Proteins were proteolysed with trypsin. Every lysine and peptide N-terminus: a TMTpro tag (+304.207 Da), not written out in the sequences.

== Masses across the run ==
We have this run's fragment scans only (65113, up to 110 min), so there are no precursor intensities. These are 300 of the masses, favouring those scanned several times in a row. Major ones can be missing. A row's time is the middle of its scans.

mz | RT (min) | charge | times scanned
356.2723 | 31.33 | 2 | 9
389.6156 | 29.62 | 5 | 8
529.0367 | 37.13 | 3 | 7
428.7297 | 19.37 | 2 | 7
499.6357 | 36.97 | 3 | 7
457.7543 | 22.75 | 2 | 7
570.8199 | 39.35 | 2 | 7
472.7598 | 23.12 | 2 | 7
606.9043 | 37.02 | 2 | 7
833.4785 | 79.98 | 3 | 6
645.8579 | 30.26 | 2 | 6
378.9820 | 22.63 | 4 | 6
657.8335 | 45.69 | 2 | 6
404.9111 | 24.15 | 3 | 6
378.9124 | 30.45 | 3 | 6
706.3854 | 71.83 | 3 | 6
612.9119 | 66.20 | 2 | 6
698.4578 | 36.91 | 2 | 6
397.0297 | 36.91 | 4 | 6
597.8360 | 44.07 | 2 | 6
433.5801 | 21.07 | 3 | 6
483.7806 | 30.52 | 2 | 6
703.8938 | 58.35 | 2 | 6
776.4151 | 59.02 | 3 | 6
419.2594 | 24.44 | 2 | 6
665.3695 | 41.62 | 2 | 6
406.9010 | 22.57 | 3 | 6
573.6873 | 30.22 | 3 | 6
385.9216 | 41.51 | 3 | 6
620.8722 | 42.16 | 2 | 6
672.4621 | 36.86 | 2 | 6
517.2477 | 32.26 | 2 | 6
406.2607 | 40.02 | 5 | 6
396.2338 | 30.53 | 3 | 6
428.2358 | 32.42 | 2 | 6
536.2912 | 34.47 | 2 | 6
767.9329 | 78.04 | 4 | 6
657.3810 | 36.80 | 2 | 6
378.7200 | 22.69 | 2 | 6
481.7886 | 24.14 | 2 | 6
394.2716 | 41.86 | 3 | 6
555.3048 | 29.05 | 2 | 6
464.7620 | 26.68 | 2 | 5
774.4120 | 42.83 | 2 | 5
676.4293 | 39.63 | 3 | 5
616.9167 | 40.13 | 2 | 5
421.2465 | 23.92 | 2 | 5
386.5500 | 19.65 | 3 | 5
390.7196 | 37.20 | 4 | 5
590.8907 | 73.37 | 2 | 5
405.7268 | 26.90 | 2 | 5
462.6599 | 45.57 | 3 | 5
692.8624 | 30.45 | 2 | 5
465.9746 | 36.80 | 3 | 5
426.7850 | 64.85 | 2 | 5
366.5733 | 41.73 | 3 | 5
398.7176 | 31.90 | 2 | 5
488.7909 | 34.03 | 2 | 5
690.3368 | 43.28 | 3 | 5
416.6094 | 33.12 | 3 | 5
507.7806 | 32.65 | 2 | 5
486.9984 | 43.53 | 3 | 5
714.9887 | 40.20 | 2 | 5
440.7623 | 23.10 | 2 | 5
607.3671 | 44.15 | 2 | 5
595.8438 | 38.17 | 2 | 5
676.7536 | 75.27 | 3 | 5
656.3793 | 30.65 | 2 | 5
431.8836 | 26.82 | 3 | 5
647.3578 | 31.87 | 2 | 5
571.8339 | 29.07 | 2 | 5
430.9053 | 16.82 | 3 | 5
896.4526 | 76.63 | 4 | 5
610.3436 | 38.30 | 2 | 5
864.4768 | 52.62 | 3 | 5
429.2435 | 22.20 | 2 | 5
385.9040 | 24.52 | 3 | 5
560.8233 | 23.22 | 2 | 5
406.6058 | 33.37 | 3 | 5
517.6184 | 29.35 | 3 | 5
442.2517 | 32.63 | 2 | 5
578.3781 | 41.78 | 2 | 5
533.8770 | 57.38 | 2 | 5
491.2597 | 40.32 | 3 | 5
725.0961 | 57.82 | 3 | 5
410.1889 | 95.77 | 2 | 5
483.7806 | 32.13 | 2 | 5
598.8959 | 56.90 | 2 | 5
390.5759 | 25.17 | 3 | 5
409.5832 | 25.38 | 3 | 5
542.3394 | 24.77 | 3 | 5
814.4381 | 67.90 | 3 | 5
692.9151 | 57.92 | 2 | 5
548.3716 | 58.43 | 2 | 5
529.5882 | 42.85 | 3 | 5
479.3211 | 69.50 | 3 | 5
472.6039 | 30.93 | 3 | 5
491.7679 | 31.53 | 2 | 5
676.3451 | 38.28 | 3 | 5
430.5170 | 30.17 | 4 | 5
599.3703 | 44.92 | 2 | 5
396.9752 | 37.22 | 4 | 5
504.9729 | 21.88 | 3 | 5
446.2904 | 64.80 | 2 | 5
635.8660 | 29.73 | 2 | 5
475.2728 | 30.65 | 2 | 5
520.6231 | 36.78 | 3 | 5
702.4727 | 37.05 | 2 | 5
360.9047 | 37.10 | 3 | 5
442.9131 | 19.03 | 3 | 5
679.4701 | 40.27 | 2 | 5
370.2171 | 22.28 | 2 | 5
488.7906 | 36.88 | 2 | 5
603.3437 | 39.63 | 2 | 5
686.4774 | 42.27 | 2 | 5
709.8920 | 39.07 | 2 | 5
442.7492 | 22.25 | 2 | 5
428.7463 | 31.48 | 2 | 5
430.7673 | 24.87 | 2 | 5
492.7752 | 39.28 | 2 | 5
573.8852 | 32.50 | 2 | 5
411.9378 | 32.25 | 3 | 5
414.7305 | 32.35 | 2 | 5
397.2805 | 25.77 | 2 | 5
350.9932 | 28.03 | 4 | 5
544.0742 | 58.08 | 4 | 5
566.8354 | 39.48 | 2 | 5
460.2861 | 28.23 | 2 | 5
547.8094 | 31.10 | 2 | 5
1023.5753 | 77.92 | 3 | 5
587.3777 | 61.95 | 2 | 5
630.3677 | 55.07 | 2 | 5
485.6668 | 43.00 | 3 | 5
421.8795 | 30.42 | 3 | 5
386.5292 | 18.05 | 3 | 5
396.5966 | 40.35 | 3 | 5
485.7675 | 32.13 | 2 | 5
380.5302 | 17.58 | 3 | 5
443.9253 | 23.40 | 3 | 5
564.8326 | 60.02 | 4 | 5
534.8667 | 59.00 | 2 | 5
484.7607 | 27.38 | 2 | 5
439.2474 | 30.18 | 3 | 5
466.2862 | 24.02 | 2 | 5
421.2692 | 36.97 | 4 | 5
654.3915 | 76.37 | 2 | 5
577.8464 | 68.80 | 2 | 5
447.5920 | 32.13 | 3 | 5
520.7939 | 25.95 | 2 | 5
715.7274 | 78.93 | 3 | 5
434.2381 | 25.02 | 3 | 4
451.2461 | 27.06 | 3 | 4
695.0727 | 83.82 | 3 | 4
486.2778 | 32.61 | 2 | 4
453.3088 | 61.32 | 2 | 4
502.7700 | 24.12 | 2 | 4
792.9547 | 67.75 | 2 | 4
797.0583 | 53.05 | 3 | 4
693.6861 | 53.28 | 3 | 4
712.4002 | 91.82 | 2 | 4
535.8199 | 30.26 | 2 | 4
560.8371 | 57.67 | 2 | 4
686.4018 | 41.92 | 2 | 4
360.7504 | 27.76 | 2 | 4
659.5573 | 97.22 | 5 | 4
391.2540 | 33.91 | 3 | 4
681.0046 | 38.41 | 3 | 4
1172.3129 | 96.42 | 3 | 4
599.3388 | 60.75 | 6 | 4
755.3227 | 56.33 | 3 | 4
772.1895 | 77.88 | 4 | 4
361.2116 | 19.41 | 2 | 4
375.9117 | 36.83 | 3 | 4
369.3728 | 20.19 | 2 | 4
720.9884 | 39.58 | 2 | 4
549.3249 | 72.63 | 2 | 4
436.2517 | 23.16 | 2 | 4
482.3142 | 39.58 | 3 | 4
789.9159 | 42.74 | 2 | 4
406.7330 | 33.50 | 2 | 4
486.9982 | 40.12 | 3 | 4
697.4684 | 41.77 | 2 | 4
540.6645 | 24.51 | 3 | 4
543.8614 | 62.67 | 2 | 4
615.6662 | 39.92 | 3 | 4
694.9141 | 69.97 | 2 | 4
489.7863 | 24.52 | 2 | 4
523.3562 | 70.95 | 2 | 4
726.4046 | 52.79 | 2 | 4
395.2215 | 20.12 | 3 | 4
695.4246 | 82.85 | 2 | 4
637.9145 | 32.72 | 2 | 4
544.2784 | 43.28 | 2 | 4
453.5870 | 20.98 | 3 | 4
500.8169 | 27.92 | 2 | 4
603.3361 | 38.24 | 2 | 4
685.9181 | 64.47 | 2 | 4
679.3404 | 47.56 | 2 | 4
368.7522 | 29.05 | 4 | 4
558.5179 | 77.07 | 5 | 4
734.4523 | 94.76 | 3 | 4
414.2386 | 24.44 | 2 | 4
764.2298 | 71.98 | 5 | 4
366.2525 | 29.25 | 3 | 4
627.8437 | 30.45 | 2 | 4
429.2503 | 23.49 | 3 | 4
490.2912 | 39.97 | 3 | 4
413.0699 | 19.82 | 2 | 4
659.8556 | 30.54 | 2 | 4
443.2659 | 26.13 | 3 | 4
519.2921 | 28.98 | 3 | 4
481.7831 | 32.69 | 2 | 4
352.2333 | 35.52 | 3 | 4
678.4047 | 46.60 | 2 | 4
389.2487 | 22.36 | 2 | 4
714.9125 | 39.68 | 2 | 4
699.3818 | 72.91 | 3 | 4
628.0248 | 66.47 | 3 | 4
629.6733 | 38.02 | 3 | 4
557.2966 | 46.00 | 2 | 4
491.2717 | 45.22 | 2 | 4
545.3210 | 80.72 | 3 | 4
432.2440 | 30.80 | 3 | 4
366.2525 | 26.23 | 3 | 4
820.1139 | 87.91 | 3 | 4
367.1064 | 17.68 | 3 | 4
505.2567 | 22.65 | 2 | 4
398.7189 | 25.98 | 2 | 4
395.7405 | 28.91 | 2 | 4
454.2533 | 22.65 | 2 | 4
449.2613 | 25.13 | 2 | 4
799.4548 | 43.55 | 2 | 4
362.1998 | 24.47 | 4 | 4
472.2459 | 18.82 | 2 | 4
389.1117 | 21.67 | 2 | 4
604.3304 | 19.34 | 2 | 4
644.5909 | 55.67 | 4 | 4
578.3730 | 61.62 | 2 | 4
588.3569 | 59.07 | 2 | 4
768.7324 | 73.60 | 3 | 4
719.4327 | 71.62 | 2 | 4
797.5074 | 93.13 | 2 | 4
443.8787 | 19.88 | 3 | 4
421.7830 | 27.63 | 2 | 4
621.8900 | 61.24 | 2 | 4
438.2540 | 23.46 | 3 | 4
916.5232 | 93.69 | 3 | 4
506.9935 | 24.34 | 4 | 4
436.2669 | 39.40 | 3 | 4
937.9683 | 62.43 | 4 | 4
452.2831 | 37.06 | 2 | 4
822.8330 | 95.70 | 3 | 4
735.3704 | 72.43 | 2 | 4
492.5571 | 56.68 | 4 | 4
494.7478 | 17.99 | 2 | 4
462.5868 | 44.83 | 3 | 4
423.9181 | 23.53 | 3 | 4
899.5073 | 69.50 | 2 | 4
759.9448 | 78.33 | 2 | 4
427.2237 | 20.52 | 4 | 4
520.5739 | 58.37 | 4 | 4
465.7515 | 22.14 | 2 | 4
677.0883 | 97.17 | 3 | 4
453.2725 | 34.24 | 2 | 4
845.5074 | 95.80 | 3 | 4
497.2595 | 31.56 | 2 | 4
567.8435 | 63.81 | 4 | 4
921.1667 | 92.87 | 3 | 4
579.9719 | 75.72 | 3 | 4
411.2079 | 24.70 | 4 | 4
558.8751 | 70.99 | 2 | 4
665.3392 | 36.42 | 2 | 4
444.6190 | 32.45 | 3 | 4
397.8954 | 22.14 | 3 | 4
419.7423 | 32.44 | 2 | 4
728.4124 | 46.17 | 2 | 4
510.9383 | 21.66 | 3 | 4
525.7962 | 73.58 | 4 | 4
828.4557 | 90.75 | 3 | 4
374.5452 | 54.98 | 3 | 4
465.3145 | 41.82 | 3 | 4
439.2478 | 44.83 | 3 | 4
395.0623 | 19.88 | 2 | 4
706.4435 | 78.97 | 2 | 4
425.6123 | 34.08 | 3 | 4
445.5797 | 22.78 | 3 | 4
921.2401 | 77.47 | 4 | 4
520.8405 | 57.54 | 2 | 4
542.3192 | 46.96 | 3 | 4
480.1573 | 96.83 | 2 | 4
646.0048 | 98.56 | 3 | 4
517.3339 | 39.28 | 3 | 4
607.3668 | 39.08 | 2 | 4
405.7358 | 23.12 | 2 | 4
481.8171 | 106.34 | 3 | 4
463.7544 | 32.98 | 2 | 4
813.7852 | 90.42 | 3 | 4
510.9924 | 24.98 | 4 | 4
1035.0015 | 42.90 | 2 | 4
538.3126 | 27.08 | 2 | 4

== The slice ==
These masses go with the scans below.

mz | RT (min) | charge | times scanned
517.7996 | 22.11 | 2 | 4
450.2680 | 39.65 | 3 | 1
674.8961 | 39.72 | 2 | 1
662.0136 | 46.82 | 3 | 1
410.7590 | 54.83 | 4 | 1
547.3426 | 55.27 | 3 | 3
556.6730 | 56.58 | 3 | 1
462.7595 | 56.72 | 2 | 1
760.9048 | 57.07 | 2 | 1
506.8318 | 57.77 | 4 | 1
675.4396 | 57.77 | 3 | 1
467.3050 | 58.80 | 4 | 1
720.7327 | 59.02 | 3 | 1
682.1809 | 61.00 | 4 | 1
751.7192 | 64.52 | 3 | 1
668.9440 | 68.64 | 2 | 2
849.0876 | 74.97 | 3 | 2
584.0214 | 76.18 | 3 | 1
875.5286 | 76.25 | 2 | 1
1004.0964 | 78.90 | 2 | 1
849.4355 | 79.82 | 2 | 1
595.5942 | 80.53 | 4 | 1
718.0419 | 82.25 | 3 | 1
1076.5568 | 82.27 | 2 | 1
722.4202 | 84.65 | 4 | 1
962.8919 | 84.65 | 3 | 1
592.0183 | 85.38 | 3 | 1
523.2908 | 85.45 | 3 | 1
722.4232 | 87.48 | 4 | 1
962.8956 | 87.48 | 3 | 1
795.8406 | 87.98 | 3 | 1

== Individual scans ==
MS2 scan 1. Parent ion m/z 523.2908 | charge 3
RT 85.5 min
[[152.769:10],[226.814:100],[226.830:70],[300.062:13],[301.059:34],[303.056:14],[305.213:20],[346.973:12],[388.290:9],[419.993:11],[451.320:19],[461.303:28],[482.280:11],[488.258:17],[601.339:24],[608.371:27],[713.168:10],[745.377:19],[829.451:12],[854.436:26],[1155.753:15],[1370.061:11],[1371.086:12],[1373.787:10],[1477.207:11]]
What each peak is:
305.213 intact tag
461.303 b_2
488.258 y_4
601.339 y_5
608.371 b_3
829.451 y_7
854.436 b_5
Suggested sequence: VGFMDILNQAR (99%)

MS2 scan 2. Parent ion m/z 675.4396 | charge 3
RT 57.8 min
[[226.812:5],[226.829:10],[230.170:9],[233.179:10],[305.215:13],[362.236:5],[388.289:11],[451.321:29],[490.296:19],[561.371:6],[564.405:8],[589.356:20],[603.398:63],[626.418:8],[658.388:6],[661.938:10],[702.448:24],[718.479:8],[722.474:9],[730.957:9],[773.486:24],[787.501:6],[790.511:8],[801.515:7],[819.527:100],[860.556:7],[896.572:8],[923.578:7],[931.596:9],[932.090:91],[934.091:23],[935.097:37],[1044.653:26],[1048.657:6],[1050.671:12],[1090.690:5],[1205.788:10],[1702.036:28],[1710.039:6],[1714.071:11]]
What each peak is:
305.215 intact tag
362.236 b_1
451.321 y_1
490.296 b_2
561.371 a_3
564.405 y_2
603.398 b_6²⁺
626.418 y_6²⁺
661.938 y_7²⁺
702.448 b_4
718.479 y_8²⁺
722.474 y_4
730.957 b_9²⁺
773.486 b_5
787.501 b_10²⁺
801.515 y_5-H2O
819.527 y_5
1205.788 b_6
Suggested sequence: GQVLAKPGTIK (99%)

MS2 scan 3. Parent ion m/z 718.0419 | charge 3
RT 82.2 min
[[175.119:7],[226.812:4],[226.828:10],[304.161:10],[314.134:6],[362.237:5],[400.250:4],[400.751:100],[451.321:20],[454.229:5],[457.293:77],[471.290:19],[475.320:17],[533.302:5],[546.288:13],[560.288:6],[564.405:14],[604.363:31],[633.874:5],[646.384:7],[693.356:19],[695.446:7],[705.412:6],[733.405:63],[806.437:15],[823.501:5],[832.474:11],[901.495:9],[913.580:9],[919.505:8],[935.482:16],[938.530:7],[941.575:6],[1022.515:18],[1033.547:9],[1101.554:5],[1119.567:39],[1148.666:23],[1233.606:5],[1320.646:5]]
What each peak is:
175.119 y_1
304.161 y_2
314.134 int(PSE)
362.237 b_1
475.320 b_2
546.288 y_4
560.288 y_9²⁺
604.363 b_3
693.356 y_5
705.412 a_4
733.405 b_4
806.437 y_6
832.474 b_5
901.495 b_6-H2O
919.505 b_6
935.482 y_7
1022.515 y_8
1033.547 b_7
1101.554 y_9-H2O
1119.567 y_9
1233.606 y_10
1320.646 y_11
Suggested sequence: GLEEVSNPSELFLEER (99%)

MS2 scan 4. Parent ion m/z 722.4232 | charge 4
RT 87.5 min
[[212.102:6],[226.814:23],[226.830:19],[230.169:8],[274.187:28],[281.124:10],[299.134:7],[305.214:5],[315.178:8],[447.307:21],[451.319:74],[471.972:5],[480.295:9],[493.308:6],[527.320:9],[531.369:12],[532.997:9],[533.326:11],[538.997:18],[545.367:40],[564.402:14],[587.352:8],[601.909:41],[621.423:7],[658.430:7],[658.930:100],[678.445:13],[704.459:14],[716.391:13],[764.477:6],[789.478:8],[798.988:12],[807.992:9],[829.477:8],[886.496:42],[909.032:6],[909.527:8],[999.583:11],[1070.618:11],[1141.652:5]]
What each peak is:
212.102 int(NP)
274.187 y_2
281.124 int(PNS-H2O)
299.134 int(PNS)
305.214 intact tag
447.307 b_3²⁺
545.367 b_5²⁺
587.352 y_5
601.909 b_6²⁺
658.930 b_7²⁺
716.391 y_6
764.477 b_9²⁺
798.988 b_10-H2O²⁺
807.992 b_10²⁺
829.477 y_7
886.496 y_8
909.032 b_12²⁺
909.527 b_12²⁺+i
999.583 y_9
1070.618 y_10
1141.652 y_11
Suggested sequence: GKVPVINPNSMAALGIEVVDVR (99%)

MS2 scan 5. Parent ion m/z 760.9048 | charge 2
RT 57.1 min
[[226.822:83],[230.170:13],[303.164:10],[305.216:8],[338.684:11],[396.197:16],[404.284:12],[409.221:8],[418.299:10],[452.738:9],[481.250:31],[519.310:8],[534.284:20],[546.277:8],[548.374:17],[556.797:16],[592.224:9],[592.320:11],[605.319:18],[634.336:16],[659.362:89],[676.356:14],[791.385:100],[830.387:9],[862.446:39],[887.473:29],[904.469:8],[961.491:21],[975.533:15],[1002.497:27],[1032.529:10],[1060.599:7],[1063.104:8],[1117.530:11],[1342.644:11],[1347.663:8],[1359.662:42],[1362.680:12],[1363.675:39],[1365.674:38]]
What each peak is:
305.216 intact tag
404.284 b_1
409.221 y_3
519.310 b_2
546.277 y_4
556.797 b_7²⁺
592.320 b_8²⁺
634.336 b_3
659.362 y_5
862.446 b_5
887.473 y_7
975.533 b_6
1002.497 y_8
1117.530 y_9
Suggested sequence: VDDLDIHAYR (99%)

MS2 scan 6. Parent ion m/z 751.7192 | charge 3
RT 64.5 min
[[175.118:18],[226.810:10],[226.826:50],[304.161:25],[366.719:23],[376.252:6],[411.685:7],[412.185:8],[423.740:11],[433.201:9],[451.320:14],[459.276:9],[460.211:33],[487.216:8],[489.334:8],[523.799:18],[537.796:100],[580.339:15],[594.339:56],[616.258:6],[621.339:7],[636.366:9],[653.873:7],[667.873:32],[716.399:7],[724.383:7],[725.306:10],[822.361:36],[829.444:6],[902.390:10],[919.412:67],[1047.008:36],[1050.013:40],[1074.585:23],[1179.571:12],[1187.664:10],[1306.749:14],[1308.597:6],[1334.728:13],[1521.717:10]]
What each peak is:
175.118 y_1
304.161 y_2
366.719 b_4²⁺
411.685 y_6²⁺
423.740 b_5²⁺
433.201 y_3
460.211 y_7²⁺
487.216 int(PPYE)
537.796 b_7²⁺
594.339 b_8²⁺
616.258 int(PPYEE)
667.873 b_9²⁺
716.399 b_10²⁺
725.306 y_5
822.361 y_6
829.444 b_5-NH3
902.390 y_7-NH3
919.412 y_7
1074.585 b_7
1179.571 y_9
1187.664 b_8
1308.597 y_10
1334.728 b_9
1521.717 y_12
Suggested sequence: VRGDNVEIFPPYEEER (99%)

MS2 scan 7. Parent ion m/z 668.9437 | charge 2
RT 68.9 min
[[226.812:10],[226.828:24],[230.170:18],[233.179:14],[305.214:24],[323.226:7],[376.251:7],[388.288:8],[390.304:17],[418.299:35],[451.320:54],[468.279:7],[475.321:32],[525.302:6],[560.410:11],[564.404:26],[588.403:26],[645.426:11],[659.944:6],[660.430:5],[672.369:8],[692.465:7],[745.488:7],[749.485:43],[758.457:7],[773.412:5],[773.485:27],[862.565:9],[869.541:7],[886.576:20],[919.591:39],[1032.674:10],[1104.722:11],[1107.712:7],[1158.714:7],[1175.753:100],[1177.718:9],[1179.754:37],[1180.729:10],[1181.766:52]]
What each peak is:
305.214 intact tag
390.304 a_1
418.299 b_1
451.320 y_1
475.321 b_2
560.410 a_3
564.404 y_2
588.403 b_3
645.426 b_4
659.944 p-H2O²⁺
660.430 p-NH3²⁺
692.465 y_3
745.488 a_5
749.485 y_4
773.485 b_5
862.565 y_5
869.541 b_6-NH3
886.576 b_6
919.591 y_6
Suggested sequence: LGIGQLK (99%)

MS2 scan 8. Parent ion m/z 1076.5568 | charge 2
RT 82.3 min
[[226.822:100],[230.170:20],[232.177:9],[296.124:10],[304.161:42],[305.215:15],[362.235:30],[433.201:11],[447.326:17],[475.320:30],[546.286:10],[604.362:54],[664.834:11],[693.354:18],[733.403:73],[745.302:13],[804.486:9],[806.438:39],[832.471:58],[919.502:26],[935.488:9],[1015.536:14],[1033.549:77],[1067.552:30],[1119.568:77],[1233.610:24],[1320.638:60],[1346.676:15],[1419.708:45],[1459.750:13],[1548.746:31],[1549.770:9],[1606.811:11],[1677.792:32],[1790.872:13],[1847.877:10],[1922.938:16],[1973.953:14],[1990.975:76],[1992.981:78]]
The same neutral mass as scan 3, in a different charge state and at about the same time. The peaks in common include scan 3's y_2, y_4, y_5, y_6, y_7, y_9, y_10 and y_11.
What each peak is:
304.161 y_2
305.215 intact tag
362.235 b_1
433.201 y_3
447.326 a_2
475.320 b_2
546.286 y_4
604.362 b_3
693.354 y_5
733.403 b_4
806.438 y_6
832.471 b_5
919.502 b_6
935.488 y_7
1015.536 b_7-H2O
1033.549 b_7
1067.552 p-H2O²⁺
1119.568 y_9
1233.610 y_10
1320.638 y_11
1346.676 b_10
1419.708 y_12
1459.750 b_11
1548.746 y_13
1606.811 b_12
1677.792 y_14
1790.872 y_15
Suggested sequence: GLEEVSNPSELFLEER (99%)

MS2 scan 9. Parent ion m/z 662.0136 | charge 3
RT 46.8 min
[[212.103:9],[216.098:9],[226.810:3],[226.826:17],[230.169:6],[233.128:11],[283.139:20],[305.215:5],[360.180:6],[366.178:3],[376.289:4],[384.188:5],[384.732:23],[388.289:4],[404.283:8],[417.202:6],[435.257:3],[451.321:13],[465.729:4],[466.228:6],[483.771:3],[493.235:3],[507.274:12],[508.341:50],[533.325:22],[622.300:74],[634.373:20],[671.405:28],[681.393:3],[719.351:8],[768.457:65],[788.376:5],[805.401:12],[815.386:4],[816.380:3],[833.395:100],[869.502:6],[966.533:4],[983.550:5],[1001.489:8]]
What each peak is:
212.103 int(PN)
216.098 int(NT)
283.139 int(NPA)
305.215 intact tag
384.188 int(PANT)
384.732 y_4²⁺
435.257 y_5²⁺
451.321 y_1
507.274 b_2
508.341 y_2
622.300 b_3
671.405 y_3
719.351 b_4
768.457 y_4
788.376 y_12-NH3²⁺
805.401 a_5
815.386 b_5-H2O
833.395 b_5
869.502 y_5
983.550 y_6
1001.489 b_7
Suggested sequence: SDDPNPANTPYGK (99%)

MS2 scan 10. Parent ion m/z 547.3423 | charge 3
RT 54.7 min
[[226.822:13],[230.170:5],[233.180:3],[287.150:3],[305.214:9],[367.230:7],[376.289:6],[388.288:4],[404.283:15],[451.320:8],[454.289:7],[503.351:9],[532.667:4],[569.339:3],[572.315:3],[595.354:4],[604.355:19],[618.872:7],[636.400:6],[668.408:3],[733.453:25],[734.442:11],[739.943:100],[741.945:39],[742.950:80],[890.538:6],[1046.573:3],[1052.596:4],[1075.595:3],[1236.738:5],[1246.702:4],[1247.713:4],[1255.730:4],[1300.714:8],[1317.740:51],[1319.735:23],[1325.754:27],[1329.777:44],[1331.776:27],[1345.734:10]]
What each peak is:
305.214 intact tag
367.230 y_4²⁺
376.289 a_1
404.283 b_1
451.320 y_1
454.289 b_5²⁺
503.351 b_2
569.339 y_7²⁺
595.354 b_8²⁺
618.872 y_8²⁺
636.400 y_3
733.453 y_4
890.538 b_5-NH3
1236.738 y_8
Suggested sequence: VVTFRPGQK (99%)

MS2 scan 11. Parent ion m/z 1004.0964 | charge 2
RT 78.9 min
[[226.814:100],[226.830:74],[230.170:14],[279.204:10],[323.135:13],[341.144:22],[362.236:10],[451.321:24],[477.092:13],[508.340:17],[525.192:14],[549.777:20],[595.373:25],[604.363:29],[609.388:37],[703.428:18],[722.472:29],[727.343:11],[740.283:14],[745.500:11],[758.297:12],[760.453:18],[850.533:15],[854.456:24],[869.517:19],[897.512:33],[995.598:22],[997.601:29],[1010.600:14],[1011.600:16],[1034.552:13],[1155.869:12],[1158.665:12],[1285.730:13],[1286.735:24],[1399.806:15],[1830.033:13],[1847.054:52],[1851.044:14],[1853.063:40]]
What each peak is:
362.236 b_1
451.321 y_1
604.363 b_3
609.388 y_3
703.428 b_4
722.472 y_4
760.453 b_5
850.533 y_5
869.517 a_6
897.512 b_6
997.601 y_6
1010.600 b_7
1011.600 b_7+i
1285.730 b_9
Suggested sequence: GIEVGHIFQLGTK (98%)

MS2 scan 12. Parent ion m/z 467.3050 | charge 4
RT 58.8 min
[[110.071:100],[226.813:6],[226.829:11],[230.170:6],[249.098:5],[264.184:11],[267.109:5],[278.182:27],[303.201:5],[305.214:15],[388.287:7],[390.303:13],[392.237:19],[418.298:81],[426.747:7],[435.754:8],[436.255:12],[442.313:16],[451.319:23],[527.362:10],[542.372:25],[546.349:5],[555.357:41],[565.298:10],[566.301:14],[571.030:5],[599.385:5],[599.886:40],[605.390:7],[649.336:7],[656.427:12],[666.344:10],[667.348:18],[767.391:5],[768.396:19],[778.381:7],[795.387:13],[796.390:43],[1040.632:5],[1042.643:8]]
What each peak is:
110.071 H immonium
278.182 b_2²⁺
305.214 intact tag
390.303 a_1
392.237 b_4²⁺
418.298 b_1
426.747 b_5-H2O²⁺
435.754 b_5²⁺
442.313 y_2²⁺
451.319 y_1
527.362 a_2
542.372 y_4²⁺
555.357 b_2
599.886 y_5²⁺
656.427 y_6²⁺
Suggested sequence: LHIDSLKK (90%); or LHVESLKK (5%)
More than one sequence is compatible with the scan.

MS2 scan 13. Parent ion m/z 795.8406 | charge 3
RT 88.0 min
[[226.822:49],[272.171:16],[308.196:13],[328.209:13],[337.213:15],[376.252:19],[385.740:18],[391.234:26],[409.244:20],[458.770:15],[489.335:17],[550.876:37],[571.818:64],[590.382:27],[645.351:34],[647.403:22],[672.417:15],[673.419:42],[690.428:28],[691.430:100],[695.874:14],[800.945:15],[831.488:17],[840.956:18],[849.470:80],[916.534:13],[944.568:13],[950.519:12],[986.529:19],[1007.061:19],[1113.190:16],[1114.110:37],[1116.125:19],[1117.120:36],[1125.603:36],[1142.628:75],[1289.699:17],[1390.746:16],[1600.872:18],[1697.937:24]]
What each peak is:
550.876 y_7²⁺
831.488 b_5
944.568 b_6
Suggested sequence: IENGLLLLN[+0.9840]GKPLLIR (55%)

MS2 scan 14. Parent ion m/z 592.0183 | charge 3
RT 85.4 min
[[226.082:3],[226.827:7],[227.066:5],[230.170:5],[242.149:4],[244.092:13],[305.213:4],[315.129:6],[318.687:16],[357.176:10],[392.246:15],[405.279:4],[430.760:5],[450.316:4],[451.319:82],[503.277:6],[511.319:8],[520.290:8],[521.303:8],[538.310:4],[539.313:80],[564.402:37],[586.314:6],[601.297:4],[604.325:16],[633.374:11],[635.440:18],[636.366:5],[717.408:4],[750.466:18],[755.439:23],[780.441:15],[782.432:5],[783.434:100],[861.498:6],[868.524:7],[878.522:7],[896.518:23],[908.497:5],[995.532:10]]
What each peak is:
242.149 int(IQ)
244.092 int(QD)
305.213 intact tag
315.129 int(QDA)
357.176 int(IQD)
392.246 b_1
430.760 y_5-H2O²⁺
451.319 y_1
511.319 a_2
521.303 b_2-H2O
539.313 b_2
564.402 y_2
601.297 int(PFIQD)
635.440 y_3
636.366 b_3
750.466 y_4
755.439 a_4
783.434 b_4
861.498 y_5-NH3
868.524 a_5
878.522 y_5
896.518 b_5
Suggested sequence: SFPFIQDAIK (99%)

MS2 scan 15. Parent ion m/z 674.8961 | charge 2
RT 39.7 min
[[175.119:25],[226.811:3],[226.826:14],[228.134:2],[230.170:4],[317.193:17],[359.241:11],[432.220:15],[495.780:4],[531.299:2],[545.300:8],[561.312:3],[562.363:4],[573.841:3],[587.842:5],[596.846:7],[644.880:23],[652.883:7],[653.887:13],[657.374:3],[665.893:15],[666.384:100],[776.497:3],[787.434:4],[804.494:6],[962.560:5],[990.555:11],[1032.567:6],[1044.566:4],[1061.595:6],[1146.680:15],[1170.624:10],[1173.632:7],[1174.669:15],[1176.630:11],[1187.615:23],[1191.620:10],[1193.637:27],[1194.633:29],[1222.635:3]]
What each peak is:
175.119 y_1
359.241 y_3
495.780 b_6²⁺
531.299 b_7²⁺
545.300 y_5
562.363 b_2
587.842 b_8²⁺
665.893 p-H2O²⁺
666.384 p-NH3²⁺
776.497 a_4
787.434 y_7
804.494 b_4
962.560 a_6
990.555 b_6
1044.566 b_7-NH3
1061.595 b_7
1146.680 a_8
1174.669 b_8
Suggested sequence: TRLEGEALR (90%)

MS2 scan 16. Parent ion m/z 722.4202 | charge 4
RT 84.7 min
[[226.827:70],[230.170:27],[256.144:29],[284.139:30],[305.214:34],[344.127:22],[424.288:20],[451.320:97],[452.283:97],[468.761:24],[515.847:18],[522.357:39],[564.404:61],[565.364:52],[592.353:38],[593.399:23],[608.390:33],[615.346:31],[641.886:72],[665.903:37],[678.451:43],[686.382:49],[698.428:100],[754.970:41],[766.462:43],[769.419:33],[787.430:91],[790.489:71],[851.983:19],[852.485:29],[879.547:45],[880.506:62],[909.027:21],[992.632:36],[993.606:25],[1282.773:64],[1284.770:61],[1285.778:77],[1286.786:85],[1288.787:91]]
What each peak is:
305.214 intact tag
344.127 int(PMD)
451.320 y_1
468.761 y_6²⁺
522.357 y_2
592.353 b_5²⁺
593.399 y_3
641.886 b_6²⁺
698.428 b_7²⁺
754.970 b_8²⁺
790.489 b_9²⁺
852.485 y_15²⁺
1282.773 b_6
Suggested sequence: SFKPDVIIALGGGSPMDAAK (90%)

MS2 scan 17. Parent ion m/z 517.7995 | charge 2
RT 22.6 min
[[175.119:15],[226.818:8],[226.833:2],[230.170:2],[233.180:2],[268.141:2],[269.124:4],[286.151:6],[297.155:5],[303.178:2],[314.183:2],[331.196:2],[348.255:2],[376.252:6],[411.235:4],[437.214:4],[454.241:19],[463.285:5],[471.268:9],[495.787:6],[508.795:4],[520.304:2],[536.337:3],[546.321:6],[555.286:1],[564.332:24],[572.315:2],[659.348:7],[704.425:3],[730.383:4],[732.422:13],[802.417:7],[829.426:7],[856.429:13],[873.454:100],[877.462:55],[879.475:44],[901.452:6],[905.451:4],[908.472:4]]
What each peak is:
175.119 y_1
286.151 y_2-NH3
297.155 int(PAQ)
303.178 y_2
348.255 a_1
376.252 b_1
454.241 y_4-NH3
463.285 b_2
471.268 y_4
508.795 p-H2O²⁺
536.337 a_3
546.321 b_3-H2O
555.286 y_5-NH3
564.332 b_3
572.315 y_5
659.348 y_6
704.425 a_5
732.422 b_5
Suggested sequence: ASTPAQR (80%)

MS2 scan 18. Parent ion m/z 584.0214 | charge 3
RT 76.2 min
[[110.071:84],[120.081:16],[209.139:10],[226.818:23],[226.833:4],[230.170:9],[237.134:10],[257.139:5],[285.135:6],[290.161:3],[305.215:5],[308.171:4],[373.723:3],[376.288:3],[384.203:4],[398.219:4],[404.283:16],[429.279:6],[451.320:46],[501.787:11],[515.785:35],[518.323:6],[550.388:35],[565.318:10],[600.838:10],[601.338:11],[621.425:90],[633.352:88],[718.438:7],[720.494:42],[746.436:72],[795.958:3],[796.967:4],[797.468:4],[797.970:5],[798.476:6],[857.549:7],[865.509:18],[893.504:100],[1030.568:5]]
What each peak is:
110.071 H immonium
120.081 F immonium
209.139 int(HV-CO)
237.134 int(HV)
257.139 int(FH-CO)
285.135 int(FH)
305.215 intact tag
308.171 int(HVA)
376.288 a_1
384.203 int(FHV)
398.219 int(LFH)
404.283 b_1
429.279 y_5²⁺
451.320 y_1
515.785 b_6²⁺
518.323 b_2
550.388 y_2
565.318 b_7²⁺
600.838 b_8²⁺
601.338 b_8²⁺+i
621.425 y_3
633.352 b_3
718.438 a_4
720.494 y_4
746.436 b_4
857.549 y_5
865.509 a_5
893.504 b_5
1030.568 b_6
Suggested sequence: VNDLFHVAVK (99%)

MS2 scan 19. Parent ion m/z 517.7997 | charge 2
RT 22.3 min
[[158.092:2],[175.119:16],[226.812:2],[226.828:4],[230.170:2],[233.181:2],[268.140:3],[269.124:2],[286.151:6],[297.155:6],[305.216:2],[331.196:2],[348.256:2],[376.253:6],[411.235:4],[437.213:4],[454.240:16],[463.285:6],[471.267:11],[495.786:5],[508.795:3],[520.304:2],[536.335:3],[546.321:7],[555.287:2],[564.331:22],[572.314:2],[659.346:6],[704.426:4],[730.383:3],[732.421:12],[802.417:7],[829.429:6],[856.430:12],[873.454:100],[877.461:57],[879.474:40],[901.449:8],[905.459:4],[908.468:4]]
What each peak is:
158.092 y_1-NH3
175.119 y_1
286.151 y_2-NH3
297.155 int(PAQ)
305.216 intact tag
348.256 a_1
376.253 b_1
454.240 y_4-NH3
463.285 b_2
471.267 y_4
508.795 p-H2O²⁺
536.335 a_3
546.321 b_3-H2O
555.287 y_5-NH3
564.331 b_3
572.314 y_5
659.346 y_6
704.426 a_5
732.421 b_5
Suggested sequence: ASTPAQR (90%)

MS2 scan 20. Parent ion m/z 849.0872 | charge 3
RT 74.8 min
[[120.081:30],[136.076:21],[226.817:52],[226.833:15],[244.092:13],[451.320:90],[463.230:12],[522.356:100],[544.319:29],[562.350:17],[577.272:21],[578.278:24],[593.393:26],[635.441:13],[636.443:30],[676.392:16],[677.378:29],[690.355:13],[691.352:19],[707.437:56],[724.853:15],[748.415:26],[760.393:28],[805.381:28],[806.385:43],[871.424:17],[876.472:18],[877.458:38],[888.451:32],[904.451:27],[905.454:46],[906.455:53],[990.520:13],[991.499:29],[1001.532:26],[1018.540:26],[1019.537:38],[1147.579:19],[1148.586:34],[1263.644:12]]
What each peak is:
120.081 F immonium
136.076 Y immonium
544.319 y_5
562.350 b_3
677.378 b_4
748.415 b_5
760.393 y_7
871.424 y_8-NH3
877.458 b_6
888.451 y_8
991.499 b_7
1001.532 y_9
Suggested sequence: SGLN[+0.9840]AENYENFIQTDAAINR (95%)

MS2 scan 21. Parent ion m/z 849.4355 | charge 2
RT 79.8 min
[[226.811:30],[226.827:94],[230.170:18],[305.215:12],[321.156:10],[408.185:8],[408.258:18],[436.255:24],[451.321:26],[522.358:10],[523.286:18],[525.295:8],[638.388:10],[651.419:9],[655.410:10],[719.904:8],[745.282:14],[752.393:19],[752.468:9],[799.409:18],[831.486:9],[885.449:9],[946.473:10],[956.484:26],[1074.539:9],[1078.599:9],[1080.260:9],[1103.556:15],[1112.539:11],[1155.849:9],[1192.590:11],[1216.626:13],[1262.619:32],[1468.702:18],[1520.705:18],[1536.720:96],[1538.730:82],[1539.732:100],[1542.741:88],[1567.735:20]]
What each peak is:
305.215 intact tag
321.156 y_2-NH3
408.185 y_3-NH3
408.258 a_1
436.255 b_1
523.286 b_2
752.393 b_4
799.409 y_7
946.473 y_8
956.484 b_6
1074.539 y_9
1103.556 b_7
1216.626 b_8
1262.619 y_11
Suggested sequence: MSTQFGFLGSYR (99%)

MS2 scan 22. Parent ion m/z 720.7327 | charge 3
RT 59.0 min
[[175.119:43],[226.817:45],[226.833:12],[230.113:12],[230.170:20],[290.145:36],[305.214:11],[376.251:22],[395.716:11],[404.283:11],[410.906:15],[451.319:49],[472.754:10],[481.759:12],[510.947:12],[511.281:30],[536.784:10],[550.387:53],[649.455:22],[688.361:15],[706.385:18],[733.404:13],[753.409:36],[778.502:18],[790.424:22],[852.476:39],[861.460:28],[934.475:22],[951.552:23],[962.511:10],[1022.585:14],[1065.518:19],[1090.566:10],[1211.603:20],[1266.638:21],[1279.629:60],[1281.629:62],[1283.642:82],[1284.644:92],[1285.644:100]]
What each peak is:
230.113 int(GAT)
305.214 intact tag
404.283 b_1
451.319 y_1
550.387 y_2
649.455 y_3
733.404 b_4
778.502 y_4
790.424 b_5
861.460 b_6
962.511 b_7
1090.566 b_8
Suggested sequence: VAEEGATQYQEVVK isolated at M+1 (99%)

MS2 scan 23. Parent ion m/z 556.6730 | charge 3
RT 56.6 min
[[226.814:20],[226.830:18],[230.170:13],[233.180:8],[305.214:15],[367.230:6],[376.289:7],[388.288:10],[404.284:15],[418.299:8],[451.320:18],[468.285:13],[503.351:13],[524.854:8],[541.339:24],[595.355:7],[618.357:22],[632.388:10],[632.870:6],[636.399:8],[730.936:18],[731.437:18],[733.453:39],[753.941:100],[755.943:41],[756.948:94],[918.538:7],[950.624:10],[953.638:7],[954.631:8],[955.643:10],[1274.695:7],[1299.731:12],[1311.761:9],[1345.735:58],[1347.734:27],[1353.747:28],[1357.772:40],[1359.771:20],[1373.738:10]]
Against scan 10, the neutral mass is about 27.99 Da heavier. Recurring here: that scan's b_1, b_2, y_1, y_3, y_4 and y_4²⁺. Shifted by that mass, divided by the ion's charge: scan 10's b_5²⁺ to 468.285, y_8²⁺ to 632.870.
What each peak is:
305.214 intact tag
367.230 y_4²⁺
376.289 a_1
404.284 b_1
451.320 y_1
468.285 b_5²⁺
503.351 b_2
632.388 b_3
632.870 y_8²⁺
636.399 y_3
733.453 y_4
918.538 b_5-NH3
Suggested sequence: VVT[+27.9949]FRPGQK (90%)

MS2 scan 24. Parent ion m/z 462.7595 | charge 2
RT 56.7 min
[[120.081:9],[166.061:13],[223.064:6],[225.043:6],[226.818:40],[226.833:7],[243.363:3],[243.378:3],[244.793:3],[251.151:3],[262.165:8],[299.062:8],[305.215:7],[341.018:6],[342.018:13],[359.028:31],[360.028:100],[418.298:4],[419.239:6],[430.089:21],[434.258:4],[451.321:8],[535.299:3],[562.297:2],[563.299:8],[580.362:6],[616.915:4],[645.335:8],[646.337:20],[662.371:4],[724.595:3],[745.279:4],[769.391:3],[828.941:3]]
What each peak is: nothing assigned
Suggested sequence: no confident match

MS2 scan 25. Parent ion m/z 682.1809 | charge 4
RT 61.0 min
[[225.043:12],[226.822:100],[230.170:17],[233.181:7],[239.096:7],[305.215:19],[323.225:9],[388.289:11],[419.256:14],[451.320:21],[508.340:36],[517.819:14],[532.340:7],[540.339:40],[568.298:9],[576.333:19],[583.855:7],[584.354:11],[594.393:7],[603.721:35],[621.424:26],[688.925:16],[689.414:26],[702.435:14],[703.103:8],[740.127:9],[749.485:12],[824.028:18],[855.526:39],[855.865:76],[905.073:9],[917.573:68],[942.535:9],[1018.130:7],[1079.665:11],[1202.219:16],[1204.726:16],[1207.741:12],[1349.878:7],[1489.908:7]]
What each peak is:
305.215 intact tag
419.256 b_1
451.320 y_1
508.340 y_2
532.340 b_2
540.339 b_4²⁺
583.855 b_5²⁺
603.721 b_8³⁺
621.424 y_3
688.925 b_7²⁺
702.435 b_11³⁺
740.127 b_12³⁺
749.485 y_4
824.028 y_10²⁺
905.073 b_8²⁺
917.573 y_6
1079.665 b_4
1349.878 y_7
Suggested sequence: NIKDSPIKPAQLGK (99%)

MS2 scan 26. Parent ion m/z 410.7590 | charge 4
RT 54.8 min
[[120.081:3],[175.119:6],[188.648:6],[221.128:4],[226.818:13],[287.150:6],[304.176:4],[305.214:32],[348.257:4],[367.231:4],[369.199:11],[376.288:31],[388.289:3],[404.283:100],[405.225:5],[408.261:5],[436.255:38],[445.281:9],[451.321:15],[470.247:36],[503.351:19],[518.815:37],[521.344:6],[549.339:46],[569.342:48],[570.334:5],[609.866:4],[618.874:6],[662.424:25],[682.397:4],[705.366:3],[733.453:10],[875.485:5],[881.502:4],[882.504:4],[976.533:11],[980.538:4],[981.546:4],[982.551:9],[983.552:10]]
Same neutral mass as scan 10, at another charge and at about the same time. Shared peaks include scan 10's b_1, b_2, y_1, y_4, y_4²⁺, y_7²⁺ and y_8²⁺.
What each peak is:
120.081 F immonium
304.176 int(FR)
305.214 intact tag
367.231 y_4²⁺
376.288 a_1
404.283 b_1
405.225 int(TFR)
445.281 y_5²⁺
451.321 y_1
503.351 b_2
518.815 y_6²⁺
569.342 y_7²⁺
609.866 y_8-H2O²⁺
618.874 y_8²⁺
733.453 y_4
Suggested sequence: VVTFRPGQK (99%)
Likely interfering peptide: MILVTGHR (3+, m/z 410.92): y_1 175.119, y_3 369.199, y_4 470.247, b_2 549.339, b_3 662.424, y_6 682.397

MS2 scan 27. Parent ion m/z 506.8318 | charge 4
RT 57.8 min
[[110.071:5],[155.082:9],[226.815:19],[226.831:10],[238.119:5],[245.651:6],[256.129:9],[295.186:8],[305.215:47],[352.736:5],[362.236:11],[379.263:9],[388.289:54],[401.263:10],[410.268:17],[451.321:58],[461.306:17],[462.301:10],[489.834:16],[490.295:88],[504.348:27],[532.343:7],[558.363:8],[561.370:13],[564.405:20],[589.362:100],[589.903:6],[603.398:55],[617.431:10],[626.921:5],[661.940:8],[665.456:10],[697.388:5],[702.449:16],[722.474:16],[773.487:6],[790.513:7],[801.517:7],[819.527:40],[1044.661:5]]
Same neutral mass as scan 2, at another charge and at about the same time. Shared peaks include that scan's b_4, b_5, b_6²⁺, y_1, y_2, y_4, y_5 and y_7²⁺.
What each peak is:
155.082 int(PG)
238.119 int(PGT-H2O)
256.129 int(PGT)
305.215 intact tag
352.736 y_4-H2O²⁺
362.236 b_1
401.263 y_5-H2O²⁺
410.268 y_5²⁺
451.321 y_1
462.301 a_2
490.295 b_2
504.348 int(AK)
561.370 a_3
564.405 y_2
589.362 b_3
603.398 b_6²⁺
617.431 int(LAK)
661.940 y_7²⁺
665.456 y_3
702.449 b_4
722.474 y_4
773.487 b_5
801.517 y_5-H2O
819.527 y_5
Suggested sequence: GQVLAKPGTIK (99%)

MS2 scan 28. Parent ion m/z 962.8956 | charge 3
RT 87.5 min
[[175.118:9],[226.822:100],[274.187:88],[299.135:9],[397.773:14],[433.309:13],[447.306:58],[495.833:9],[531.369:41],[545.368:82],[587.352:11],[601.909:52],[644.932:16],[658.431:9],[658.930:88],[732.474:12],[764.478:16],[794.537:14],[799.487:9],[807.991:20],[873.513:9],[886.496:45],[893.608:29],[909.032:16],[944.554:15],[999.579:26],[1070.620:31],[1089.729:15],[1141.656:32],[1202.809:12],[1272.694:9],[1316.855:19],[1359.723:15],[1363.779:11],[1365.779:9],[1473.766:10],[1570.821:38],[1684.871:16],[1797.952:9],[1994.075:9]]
Same neutral mass as scan 4, in a different charge state and at about the same time. The peaks in common include scan 4's b_10²⁺, b_12²⁺, y_2, y_5, y_8, y_9, y_10 and y_11.
What each peak is:
175.118 y_1
274.187 y_2
299.135 int(PNS)
397.773 b_2²⁺
447.306 b_3²⁺
495.833 b_4²⁺
545.368 b_5²⁺
587.352 y_5
601.909 b_6²⁺
658.930 b_7²⁺
764.478 b_9²⁺
794.537 b_2
799.487 b_10-NH3²⁺
807.991 b_10²⁺
873.513 b_11²⁺
886.496 y_8
893.608 b_3
909.032 b_12²⁺
944.554 b_13²⁺
999.579 y_9
1070.620 y_10
1089.729 b_5
1141.656 y_11
1202.809 b_6
1272.694 y_12
1316.855 b_7
1359.723 y_13
1473.766 y_14
1570.821 y_15
1684.871 y_16
1797.952 y_17
1994.075 y_19
Suggested sequence: GKVPVINPNSMAALGIEVVDVR (99%)

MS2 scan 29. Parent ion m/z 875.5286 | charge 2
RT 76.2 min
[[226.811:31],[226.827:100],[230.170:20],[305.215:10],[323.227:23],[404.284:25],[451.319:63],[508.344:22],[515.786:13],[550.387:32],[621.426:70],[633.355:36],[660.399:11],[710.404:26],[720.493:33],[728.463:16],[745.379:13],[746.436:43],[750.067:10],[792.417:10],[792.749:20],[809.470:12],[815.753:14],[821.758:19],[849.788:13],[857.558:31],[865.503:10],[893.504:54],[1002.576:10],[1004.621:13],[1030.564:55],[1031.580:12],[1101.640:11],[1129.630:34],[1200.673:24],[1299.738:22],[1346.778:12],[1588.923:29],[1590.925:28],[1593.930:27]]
The same neutral mass as scan 18, at another charge and at about the same time. Shared peaks include scan 18's b_5, b_6, b_6²⁺, y_1, y_2, y_3, y_4 and y_5.
What each peak is:
305.215 intact tag
404.284 b_1
451.319 y_1
515.786 b_6²⁺
550.387 y_2
621.426 y_3
633.355 b_3
720.493 y_4
746.436 b_4
857.558 y_5
893.504 b_5
1002.576 a_6
1004.621 y_6
1030.564 b_6
1101.640 a_7
1129.630 b_7
1200.673 b_8
1299.738 b_9
1346.778 y_9
Suggested sequence: VNDLFHVAVK (99%)

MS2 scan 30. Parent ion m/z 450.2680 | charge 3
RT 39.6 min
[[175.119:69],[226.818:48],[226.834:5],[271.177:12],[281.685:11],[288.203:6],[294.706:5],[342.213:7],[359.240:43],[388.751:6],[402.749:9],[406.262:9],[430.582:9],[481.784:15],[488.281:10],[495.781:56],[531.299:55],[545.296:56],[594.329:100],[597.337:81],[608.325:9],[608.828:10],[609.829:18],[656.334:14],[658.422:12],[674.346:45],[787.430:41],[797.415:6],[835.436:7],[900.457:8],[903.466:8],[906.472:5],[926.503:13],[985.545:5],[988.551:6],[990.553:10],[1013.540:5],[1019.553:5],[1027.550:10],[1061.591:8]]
Same neutral mass as scan 15, at another charge and at about the same time. Recurring here: that scan's b_6, b_6²⁺, b_7, b_7²⁺, y_1, y_3 and y_7.
What each peak is:
175.119 y_1
271.177 y_2-NH3
281.685 b_2²⁺
288.203 y_2
342.213 y_3-NH3
359.240 y_3
402.749 b_4²⁺
406.262 b_1
488.281 y_4
495.781 b_6²⁺
531.299 b_7²⁺
656.334 y_6-H2O
658.422 b_3-NH3
674.346 y_6
787.430 y_7
926.503 y_8-NH3
990.553 b_6
1061.591 b_7
Suggested sequence: TRLEGEALR (99%)

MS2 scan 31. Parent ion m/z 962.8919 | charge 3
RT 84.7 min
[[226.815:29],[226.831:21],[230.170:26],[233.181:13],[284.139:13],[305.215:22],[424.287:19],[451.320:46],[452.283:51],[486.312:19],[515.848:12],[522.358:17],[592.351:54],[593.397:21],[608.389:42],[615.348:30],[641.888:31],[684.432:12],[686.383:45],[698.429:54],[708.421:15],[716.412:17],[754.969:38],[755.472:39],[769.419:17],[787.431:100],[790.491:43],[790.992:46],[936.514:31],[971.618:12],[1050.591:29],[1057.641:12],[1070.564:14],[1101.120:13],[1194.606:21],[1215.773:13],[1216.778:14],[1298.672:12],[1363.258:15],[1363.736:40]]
Same neutral mass as scan 16, at another charge and at about the same time. Recurring here: that scan's b_5²⁺, b_6²⁺, b_7²⁺, b_8²⁺, b_9²⁺, y_1, y_2 and y_3.
What each peak is:
305.215 intact tag
451.320 y_1
486.312 b_3²⁺
522.358 y_2
592.351 b_5²⁺
593.397 y_3
641.888 b_6²⁺
698.429 b_7²⁺
708.421 y_4
754.969 b_8²⁺
755.472 b_8²⁺+i
790.491 b_9²⁺
790.992 b_9²⁺+i
936.514 y_6
971.618 b_3
1194.606 y_10
Suggested sequence: SFKPDVIIALGGGSPMDAAK (99%)

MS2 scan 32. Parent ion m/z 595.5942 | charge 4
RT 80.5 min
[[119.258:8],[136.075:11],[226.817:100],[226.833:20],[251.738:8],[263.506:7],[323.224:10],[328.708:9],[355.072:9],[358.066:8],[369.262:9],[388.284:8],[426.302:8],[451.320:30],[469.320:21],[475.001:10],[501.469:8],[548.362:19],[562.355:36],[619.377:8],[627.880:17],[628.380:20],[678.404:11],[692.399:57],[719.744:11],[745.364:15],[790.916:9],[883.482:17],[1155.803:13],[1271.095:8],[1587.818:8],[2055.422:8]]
What each peak is: nothing assigned
Suggested sequence: unassigned

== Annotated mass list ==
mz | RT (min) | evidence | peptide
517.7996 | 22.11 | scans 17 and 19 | ASTPAQR
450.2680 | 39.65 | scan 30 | TRLEGEALR
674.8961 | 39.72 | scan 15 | TRLEGEALR
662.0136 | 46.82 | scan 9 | SDDPNPANTPYGK
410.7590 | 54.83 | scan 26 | VVTFRPGQK
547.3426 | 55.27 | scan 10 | VVTFRPGQK
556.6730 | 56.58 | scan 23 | VVT[+27.9949]FRPGQK
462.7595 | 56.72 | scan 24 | unlabelled
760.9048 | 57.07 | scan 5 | VDDLDIHAYR
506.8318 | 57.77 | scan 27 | GQVLAKPGTIK
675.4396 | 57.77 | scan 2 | GQVLAKPGTIK
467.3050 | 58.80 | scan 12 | LHIDSLKK
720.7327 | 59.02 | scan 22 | VAEEGATQYQEVVK isolated at M+1
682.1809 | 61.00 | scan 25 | NIKDSPIKPAQLGK
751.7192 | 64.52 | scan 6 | VRGDNVEIFPPYEEER
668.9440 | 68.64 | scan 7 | LGIGQLK
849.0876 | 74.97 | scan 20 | SGLN[+0.9840]AENYENFIQTDAAINR
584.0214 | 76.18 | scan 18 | VNDLFHVAVK
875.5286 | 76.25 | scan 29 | VNDLFHVAVK
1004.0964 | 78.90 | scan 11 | GIEVGHIFQLGTK
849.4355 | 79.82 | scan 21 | MSTQFGFLGSYR
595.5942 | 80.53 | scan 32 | unlabelled
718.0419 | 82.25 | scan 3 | GLEEVSNPSELFLEER
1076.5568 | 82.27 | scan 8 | GLEEVSNPSELFLEER
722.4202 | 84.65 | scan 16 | SFKPDVIIALGGGSPMDAAK
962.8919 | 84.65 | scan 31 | SFKPDVIIALGGGSPMDAAK
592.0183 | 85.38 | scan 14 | SFPFIQDAIK
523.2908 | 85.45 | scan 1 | VGFMDILNQAR
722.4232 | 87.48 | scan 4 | GKVPVINPNSMAALGIEVVDVR
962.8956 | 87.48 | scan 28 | GKVPVINPNSMAALGIEVVDVR
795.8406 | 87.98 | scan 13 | IENGLLLLN[+0.9840]GKPLLIR (uncertain)